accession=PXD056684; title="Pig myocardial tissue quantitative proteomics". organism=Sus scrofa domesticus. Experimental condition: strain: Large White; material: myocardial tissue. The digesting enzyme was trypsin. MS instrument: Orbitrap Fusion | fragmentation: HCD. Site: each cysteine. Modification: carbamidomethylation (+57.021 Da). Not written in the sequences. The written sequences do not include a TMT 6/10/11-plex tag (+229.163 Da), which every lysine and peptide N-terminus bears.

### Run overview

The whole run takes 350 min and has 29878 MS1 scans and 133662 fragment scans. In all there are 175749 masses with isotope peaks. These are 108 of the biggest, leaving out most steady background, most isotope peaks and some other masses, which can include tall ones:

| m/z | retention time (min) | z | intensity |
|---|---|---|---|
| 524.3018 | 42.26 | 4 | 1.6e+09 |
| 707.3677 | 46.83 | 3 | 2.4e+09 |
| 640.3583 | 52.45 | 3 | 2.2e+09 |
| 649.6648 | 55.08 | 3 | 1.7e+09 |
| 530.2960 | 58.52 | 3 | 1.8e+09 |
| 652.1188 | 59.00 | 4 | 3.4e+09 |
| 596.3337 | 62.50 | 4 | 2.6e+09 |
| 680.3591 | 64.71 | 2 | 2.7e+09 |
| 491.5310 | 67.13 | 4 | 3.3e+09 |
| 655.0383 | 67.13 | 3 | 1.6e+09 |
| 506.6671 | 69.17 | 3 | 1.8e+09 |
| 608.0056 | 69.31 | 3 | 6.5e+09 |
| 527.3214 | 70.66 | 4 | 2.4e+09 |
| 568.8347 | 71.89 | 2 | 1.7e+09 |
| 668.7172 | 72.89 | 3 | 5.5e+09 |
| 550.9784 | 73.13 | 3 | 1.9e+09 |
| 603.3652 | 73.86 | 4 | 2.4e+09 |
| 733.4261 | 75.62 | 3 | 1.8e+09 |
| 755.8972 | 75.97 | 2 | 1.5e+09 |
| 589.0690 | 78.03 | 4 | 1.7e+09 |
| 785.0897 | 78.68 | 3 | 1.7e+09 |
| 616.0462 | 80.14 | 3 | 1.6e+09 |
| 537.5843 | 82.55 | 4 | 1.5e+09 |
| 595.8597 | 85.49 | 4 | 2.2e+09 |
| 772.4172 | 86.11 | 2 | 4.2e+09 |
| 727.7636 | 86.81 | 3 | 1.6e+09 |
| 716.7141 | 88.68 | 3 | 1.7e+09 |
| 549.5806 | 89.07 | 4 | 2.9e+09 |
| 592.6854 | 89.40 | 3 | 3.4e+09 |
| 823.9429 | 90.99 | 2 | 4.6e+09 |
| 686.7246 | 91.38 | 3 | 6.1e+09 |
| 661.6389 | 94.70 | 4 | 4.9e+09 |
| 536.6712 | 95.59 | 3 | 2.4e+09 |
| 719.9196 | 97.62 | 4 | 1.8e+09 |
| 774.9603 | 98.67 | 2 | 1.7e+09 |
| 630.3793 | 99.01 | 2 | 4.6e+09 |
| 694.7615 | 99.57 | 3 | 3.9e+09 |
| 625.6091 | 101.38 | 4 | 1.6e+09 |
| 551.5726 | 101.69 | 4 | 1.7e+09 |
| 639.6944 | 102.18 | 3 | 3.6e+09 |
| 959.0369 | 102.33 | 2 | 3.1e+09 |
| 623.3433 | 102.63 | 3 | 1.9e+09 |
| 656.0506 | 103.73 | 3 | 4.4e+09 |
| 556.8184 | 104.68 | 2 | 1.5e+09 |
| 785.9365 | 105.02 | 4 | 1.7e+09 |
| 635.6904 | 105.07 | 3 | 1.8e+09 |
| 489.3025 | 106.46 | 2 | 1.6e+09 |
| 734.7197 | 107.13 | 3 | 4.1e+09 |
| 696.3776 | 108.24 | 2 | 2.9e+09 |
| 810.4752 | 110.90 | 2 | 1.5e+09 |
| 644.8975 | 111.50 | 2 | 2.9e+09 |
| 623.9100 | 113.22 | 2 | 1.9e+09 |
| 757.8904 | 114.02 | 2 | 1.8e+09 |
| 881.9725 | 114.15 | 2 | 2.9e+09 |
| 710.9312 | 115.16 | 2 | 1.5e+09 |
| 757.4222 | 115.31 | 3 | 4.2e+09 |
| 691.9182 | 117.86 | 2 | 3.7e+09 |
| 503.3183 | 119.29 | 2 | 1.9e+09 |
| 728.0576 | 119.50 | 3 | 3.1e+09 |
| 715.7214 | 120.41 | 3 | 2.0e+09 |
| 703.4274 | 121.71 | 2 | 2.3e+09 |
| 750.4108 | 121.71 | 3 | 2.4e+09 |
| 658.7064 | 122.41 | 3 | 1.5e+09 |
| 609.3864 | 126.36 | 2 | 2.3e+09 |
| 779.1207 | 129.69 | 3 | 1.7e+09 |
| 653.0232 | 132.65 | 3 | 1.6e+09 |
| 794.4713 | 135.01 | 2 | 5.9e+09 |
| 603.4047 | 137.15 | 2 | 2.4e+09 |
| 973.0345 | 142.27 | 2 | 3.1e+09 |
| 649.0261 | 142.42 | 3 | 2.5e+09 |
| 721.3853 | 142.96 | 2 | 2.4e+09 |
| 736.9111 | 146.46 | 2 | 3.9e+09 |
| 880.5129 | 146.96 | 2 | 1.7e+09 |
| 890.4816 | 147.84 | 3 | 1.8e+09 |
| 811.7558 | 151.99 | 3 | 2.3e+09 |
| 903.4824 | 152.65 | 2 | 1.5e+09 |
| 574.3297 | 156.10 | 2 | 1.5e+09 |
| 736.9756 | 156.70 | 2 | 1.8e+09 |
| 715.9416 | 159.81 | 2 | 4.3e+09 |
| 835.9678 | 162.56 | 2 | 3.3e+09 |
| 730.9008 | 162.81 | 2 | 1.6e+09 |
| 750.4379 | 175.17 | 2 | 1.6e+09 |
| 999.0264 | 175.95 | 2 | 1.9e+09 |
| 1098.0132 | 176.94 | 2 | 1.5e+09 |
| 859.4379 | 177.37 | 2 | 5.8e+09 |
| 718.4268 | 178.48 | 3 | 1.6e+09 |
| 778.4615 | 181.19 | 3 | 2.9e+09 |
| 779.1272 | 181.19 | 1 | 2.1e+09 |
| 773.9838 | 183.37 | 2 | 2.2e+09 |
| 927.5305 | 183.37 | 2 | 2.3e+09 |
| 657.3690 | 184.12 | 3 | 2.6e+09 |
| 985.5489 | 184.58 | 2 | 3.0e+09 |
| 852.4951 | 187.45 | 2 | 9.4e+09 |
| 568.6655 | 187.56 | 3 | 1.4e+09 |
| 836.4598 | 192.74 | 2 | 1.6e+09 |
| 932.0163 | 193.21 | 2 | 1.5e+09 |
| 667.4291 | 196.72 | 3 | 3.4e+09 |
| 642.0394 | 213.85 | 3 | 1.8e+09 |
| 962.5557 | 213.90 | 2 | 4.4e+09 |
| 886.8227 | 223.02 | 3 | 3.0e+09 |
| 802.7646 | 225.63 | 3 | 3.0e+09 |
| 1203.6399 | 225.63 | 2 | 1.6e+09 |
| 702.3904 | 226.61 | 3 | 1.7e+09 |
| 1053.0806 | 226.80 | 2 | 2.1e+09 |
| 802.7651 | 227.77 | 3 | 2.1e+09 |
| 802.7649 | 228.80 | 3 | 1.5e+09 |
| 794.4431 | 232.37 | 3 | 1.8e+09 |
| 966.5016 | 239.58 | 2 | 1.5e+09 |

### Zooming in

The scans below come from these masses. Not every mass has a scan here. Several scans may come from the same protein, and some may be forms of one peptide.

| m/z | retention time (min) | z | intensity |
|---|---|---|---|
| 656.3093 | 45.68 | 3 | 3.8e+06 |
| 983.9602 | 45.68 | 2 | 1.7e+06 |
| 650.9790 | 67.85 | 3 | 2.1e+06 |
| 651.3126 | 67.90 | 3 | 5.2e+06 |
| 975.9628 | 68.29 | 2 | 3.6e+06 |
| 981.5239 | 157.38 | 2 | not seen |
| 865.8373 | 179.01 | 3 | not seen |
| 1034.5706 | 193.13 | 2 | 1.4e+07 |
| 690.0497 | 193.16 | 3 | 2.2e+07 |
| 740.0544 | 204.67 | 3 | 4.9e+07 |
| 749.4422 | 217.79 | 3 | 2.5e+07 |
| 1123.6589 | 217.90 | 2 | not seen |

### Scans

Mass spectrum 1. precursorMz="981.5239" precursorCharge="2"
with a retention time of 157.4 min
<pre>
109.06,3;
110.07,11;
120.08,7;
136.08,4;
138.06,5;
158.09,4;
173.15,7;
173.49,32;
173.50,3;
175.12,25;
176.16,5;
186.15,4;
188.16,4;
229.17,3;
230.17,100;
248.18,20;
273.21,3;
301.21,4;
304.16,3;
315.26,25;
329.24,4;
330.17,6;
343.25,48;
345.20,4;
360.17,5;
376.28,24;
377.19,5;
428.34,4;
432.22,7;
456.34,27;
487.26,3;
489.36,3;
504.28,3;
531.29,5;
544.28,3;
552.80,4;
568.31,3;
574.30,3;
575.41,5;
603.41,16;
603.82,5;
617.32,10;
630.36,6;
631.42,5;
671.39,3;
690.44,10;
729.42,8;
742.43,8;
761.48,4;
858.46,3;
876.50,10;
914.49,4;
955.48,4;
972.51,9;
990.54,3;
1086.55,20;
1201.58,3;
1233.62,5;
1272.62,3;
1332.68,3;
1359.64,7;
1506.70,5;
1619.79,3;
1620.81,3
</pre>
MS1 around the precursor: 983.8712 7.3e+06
First choice: LLFSADNNEVVVGAER
Confidence in the match: secure, 99%
From: Sarcoglycan delta (A0A8D0RKJ9)
Fragment assignments: intact tag 230.17, b1 343.25, b2 456.34, y1 175.12, a1 315.26, y10 1086.55, b3 603.41, b6 876.50, b4 690.44, y9 972.51, y7 729.42, y13 1359.64, imm(F) 120.08, y4 432.22, y6 630.36, y14 1506.70, b9 1233.62, y5 531.29, a3 575.41, b5 761.48, a2 428.34, y1-NH3 158.09, y9-NH3 955.48, b7 990.54, y12 1272.62, y11 1201.58, y15 1619.79, y2 304.16, y8 858.46

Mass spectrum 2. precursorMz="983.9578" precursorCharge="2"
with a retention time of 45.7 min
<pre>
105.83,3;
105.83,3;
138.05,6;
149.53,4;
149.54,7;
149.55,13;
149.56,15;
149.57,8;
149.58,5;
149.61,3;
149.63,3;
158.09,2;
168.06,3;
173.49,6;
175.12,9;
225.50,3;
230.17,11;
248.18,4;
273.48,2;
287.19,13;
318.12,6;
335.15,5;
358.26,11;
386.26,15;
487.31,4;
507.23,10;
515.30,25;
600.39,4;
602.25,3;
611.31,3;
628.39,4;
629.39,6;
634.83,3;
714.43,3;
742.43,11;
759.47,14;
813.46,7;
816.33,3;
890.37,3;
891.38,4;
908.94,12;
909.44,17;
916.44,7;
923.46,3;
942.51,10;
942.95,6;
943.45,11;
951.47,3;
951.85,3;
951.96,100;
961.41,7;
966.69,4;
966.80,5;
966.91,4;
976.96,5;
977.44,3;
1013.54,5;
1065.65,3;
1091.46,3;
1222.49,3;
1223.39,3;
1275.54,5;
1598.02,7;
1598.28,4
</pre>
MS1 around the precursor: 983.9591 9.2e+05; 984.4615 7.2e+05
First choice: GVEINAEAGNM[Oxidation]EATCR
Confidence in the match: secure, 99%
From: Sarcoglycan delta (A0A8D0RKJ9)
Fragment assignments: parent-CH4SO^2 951.96, b3 515.30, b2 386.26, b1 287.19, b5 742.43, intact tag 230.17, a2 358.26, b7 942.51, y4 507.23, y1 175.12, b6 813.46, y9-CH4SO 961.41, y2-NH3 318.12, b8 1013.54, y12-CH4SO 1275.54, y2 335.15, a3 487.31, a4 600.39, b4 628.39, y8-CH4SO 890.37, a5 714.43, y1-NH3 158.09

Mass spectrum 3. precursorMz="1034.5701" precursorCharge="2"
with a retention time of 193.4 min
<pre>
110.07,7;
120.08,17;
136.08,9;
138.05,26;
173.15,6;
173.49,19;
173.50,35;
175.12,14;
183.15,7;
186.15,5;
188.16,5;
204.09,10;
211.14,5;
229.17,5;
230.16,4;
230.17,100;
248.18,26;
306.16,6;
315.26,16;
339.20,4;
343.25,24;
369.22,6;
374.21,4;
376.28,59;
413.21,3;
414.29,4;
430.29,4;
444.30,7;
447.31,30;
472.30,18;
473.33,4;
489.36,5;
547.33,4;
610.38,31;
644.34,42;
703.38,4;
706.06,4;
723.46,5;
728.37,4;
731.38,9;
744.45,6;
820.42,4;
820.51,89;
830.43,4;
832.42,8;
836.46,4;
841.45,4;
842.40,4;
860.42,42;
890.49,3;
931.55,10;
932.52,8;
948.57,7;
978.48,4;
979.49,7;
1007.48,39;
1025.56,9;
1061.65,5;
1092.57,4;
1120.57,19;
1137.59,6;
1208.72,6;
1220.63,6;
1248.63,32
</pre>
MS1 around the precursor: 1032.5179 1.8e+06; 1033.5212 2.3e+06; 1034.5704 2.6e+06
First choice: LEGDSEFLQPLYAK
Confidence in the match: secure, 99%
From: Sarcoglycan delta (A0A8D0RKJ9)
Fragment assignments: intact tag 230.17, y5 820.51, y1 376.28, b4 644.34, b6 860.42, b7 1007.48, b9 1248.63, y3 610.38, y2 447.31, b1 343.25, b8 1120.57, b2 472.30, imm(F) 120.08, a1 315.26, y6-NH3 931.55, parent-H2O^2 1025.56, imm(Y) 136.08, b5 731.38, a6 832.42, a7 979.49, y6 948.57, int. PL-CO 183.15, a2 444.30, y8 1208.72, a9 1220.63, int. PL 211.14, y4 723.46, y7 1061.65, y2-NH3 430.29, a5 703.38, a8 1092.57, int. LQP 339.20, b6-H2O 842.40, int. PLY 374.21

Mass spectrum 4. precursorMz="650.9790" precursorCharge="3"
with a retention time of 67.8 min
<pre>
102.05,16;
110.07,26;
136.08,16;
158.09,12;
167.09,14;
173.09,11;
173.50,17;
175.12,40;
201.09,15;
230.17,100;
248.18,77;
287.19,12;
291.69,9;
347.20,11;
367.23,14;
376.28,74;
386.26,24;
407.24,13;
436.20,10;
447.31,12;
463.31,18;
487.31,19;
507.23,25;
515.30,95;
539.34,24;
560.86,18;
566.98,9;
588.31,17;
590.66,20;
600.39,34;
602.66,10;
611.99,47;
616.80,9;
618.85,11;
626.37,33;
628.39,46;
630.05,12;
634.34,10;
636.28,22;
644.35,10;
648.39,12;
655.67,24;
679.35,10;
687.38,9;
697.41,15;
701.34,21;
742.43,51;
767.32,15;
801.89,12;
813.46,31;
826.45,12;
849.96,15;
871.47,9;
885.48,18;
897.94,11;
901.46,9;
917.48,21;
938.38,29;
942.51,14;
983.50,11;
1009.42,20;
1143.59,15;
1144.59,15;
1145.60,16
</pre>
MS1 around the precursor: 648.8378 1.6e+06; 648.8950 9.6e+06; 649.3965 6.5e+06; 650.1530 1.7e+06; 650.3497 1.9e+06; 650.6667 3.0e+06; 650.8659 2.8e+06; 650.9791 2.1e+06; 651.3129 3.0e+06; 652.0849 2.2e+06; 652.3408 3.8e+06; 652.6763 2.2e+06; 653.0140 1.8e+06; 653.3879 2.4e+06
Relative to scan 2, this peptide measures about 15.99 Da lighter. Shared peaks include that scan's b2, b3, b4, b5, b6, b7, y1 and y4.
First choice: GVEINAEAGNMEATCR
Confidence in the match: secure, 99%
From: Sarcoglycan delta (A0A8D0RKJ9)
Fragment assignments: intact tag 230.17, b3 515.30, b5 742.43, b4 628.39, y1 175.12, a4 600.39, b6 813.46, y8 938.38, y4 507.23, b2 386.26, y5 636.28, y9 1009.42, a3 487.31, imm(E) 102.05, y6 767.32, b7 942.51, b1 287.19, y1-NH3 158.09, y3 436.20

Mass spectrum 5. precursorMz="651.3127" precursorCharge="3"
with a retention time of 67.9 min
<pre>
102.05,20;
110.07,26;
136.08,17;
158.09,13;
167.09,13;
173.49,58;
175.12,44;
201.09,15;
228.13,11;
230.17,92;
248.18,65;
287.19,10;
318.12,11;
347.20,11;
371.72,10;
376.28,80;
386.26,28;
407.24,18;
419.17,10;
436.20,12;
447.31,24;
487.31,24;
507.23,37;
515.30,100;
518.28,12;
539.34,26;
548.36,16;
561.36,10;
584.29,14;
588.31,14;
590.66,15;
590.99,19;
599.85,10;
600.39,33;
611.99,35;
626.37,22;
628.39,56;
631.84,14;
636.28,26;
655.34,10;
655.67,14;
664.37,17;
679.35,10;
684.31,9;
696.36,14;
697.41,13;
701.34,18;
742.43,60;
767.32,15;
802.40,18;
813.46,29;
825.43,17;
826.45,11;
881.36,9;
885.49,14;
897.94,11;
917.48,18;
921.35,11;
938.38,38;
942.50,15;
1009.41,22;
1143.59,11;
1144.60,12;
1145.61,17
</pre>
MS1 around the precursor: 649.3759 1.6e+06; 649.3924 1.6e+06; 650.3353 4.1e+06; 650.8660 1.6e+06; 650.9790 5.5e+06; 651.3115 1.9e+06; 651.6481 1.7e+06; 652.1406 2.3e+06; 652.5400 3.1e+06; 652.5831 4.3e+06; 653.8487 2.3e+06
First choice: GVEINAEAGNMEATCR at M+1
Confidence in the match: secure, 99%
From: Sarcoglycan delta (A0A8D0RKJ9)
Fragment assignments: b3 515.30, intact tag 230.17, b5 742.43, b4 628.39, y1 175.12, y8 938.38, y4 507.23, a4 600.39, b6 813.46, b2 386.26, y5 636.28, a3 487.31, y9 1009.41, imm(E) 102.05, b7 942.50, y6 767.32, y1-NH3 158.09, y3 436.20, y2-NH3 318.12, y8-NH3 921.35, b1 287.19, y3-NH3 419.17, y7 881.36

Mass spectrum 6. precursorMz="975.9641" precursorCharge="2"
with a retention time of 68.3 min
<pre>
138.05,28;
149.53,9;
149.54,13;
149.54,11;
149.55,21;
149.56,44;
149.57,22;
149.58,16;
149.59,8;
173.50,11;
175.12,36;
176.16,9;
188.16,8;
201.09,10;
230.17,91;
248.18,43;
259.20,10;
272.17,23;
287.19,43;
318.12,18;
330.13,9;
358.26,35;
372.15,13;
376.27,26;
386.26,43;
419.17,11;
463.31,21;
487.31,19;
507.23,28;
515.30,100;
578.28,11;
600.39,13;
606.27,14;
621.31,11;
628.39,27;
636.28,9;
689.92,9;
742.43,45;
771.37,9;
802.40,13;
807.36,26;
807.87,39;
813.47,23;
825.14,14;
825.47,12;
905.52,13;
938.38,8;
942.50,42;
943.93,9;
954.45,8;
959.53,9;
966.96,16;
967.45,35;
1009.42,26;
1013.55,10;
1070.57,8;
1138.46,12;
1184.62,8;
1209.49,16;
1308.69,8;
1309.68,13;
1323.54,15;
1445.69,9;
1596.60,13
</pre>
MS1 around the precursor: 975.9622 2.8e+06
The same neutral mass as scan 4, in a different charge state and at about the same time. Recurring here: scan 4's b5, b6, b7, y1, y4, y5, y8 and y9.
First choice: GVEINAEAGNMEATCR
Confidence in the match: secure, 99%
From: Sarcoglycan delta (A0A8D0RKJ9)
Fragment assignments: b3 515.30, intact tag 230.17, b5 742.43, b2 386.26, b1 287.19, b7 942.50, y1 175.12, a2 358.26, parent-NH3^2 967.45, y4 507.23, b4 628.39, y9 1009.42, b6 813.47, a3 487.31, y2-NH3 318.12, parent-H2O^2 966.96, y11 1209.49, y12 1323.54, a4 600.39, int. EAGN 372.15, y10 1138.46, y3-NH3 419.17, int. AE 201.09, a1 259.20, b8 1013.55, y5 636.28, b9 1070.57, y8 938.38, b10 1184.62

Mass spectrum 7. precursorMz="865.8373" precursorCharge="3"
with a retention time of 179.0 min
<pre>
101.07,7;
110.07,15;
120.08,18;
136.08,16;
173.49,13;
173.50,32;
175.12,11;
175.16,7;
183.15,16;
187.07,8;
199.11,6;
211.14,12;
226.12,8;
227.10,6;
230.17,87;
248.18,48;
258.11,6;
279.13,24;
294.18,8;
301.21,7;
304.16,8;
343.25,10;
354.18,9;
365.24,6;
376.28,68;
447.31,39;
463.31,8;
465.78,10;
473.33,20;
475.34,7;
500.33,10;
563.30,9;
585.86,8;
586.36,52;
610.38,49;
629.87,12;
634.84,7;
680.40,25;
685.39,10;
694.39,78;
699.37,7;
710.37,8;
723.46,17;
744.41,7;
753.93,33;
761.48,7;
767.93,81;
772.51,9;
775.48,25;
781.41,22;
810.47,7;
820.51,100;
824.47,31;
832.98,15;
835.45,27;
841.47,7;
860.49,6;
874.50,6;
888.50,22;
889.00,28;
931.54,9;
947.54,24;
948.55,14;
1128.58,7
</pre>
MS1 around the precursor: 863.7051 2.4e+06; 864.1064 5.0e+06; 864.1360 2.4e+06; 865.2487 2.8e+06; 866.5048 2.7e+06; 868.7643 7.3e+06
Against scan 3, this peptide measures about 527.36 Da heavier. Recurring here: scan 3's y1, y2, y3, y4 and y5.
First choice: GLKLEGDSEFLQPLYAK
Confidence in the match: secure, 99%
From: Sarcoglycan delta (A0A8D0RKJ9)
Fragment assignments: y5 820.51, intact tag 230.17, b10^2 767.93, b9^2 694.39, y1 376.28, b7^2 586.36, y3 610.38, y2 447.31, b11^2 824.47, b12^2 M+1 889.00, b12^2 888.50, imm(F) 120.08, y4 723.46, imm(Y) 136.08, int. PL-CO 183.15, b8^2 629.87, int. PL 211.14, b5^2 500.33, b9-H2O^2 685.39, y6-NH3 931.54, int. EG 187.07, int. QP 226.12, imm(Q) 101.07

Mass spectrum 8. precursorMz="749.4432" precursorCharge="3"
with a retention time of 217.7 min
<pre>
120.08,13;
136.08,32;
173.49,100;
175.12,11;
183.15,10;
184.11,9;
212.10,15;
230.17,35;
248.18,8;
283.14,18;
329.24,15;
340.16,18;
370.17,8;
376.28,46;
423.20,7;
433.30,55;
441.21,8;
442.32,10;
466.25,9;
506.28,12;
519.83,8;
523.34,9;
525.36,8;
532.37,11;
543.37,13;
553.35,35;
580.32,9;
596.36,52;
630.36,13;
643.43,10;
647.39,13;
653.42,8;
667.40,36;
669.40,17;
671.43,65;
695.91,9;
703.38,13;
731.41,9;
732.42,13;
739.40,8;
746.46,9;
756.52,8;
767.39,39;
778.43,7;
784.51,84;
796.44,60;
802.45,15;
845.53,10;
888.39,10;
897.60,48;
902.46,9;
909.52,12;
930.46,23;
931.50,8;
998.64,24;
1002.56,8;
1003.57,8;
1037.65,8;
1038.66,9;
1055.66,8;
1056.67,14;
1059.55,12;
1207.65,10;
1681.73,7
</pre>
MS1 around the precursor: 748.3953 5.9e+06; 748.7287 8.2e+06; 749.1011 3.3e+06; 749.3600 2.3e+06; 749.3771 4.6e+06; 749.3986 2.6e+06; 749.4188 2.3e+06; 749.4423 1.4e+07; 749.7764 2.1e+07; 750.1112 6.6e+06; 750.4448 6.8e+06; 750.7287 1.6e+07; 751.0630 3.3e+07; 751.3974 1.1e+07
First choice: VLTQLITGPNAIEAYGK
Confidence in the match: secure, 99%
From: Sarcoglycan delta (A0A8D0RKJ9)
Fragment assignments: b5 784.51, b4 671.43, y5 796.44, y2 433.30, y3 596.36, b6 897.60, y1 376.28, y4 667.40, intact tag 230.17, imm(Y) 136.08, b7 998.64, int. PNA 283.14, int. GPNA 340.16, b1 329.24, int. PN 212.10, b3 543.37, y6 909.52, a4 643.43, b2 442.32, int. PN-CO 184.11, b8-H2O M+1 1038.66, int. TGPN 370.17, b3-H2O 525.36, b8 1055.66, b4-H2O 653.42, a5 756.52, b8-H2O 1037.65, y5-H2O 778.43

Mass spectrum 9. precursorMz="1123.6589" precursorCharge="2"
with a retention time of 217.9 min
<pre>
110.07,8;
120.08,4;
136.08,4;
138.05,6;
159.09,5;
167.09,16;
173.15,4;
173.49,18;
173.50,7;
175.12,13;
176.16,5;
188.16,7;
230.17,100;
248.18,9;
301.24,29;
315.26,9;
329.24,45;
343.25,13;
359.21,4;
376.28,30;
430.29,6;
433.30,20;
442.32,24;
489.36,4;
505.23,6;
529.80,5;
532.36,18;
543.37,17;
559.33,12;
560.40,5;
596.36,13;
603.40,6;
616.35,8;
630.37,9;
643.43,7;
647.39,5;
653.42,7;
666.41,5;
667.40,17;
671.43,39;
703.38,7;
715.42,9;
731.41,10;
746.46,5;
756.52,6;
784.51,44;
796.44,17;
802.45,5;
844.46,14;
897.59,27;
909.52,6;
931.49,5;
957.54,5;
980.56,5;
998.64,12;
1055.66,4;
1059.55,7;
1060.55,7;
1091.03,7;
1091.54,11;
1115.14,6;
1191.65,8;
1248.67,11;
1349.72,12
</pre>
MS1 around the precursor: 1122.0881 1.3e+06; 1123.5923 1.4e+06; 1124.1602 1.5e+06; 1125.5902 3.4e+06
The same neutral mass as scan 8, in a different charge state and at about the same time. Recurring here: scan 8's b7, b8, y1, y2, y3, y4, y5 and y6.
First choice: VLTQLITGPNAIEAYGK
Confidence in the match: secure, 99%
From: Sarcoglycan delta (A0A8D0RKJ9)
Fragment assignments: intact tag 230.17, b1 329.24, b5 784.51, b4 671.43, y1 376.28, a1 301.24, b6 897.59, b2 442.32, y2 433.30, y4 667.40, b3 543.37, y5 796.44, y3 596.36, y11 1349.72, b7 998.64, y10 1248.67, y9 1191.65, a4 643.43, b4-H2O 653.42, y6 909.52, a5 756.52, parent-NH3^2 1115.14, y7 980.56, b8 1055.66, imm(Y) 136.08

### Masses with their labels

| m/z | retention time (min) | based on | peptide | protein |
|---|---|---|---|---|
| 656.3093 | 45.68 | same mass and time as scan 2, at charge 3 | GVEINAEAGNM[Oxidation]EATCR | Sarcoglycan delta (A0A8D0RKJ9) |
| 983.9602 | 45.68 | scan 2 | GVEINAEAGNM[Oxidation]EATCR | Sarcoglycan delta (A0A8D0RKJ9) |
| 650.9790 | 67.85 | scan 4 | GVEINAEAGNMEATCR | Sarcoglycan delta (A0A8D0RKJ9) |
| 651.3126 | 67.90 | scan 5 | GVEINAEAGNMEATCR at M+1 | Sarcoglycan delta (A0A8D0RKJ9) |
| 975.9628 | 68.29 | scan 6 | GVEINAEAGNMEATCR | Sarcoglycan delta (A0A8D0RKJ9) |
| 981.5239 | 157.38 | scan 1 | LLFSADNNEVVVGAER | Sarcoglycan delta (A0A8D0RKJ9) |
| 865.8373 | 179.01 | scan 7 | GLKLEGDSEFLQPLYAK | Sarcoglycan delta (A0A8D0RKJ9) |
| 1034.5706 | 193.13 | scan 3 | LEGDSEFLQPLYAK | Sarcoglycan delta (A0A8D0RKJ9) |
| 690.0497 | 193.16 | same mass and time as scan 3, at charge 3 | LEGDSEFLQPLYAK | Sarcoglycan delta (A0A8D0RKJ9) |
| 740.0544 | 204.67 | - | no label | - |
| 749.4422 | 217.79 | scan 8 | VLTQLITGPNAIEAYGK | Sarcoglycan delta (A0A8D0RKJ9) |
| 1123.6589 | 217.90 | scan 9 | VLTQLITGPNAIEAYGK | Sarcoglycan delta (A0A8D0RKJ9) |

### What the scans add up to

- Scans 1, 2, 3, 4, 5, 6, 7, 8 and 9: 5 peptides of Sarcoglycan delta (A0A8D0RKJ9). These scans cover residues 75-91, 120-136, 147-162 and 206-221 of its 297 residues.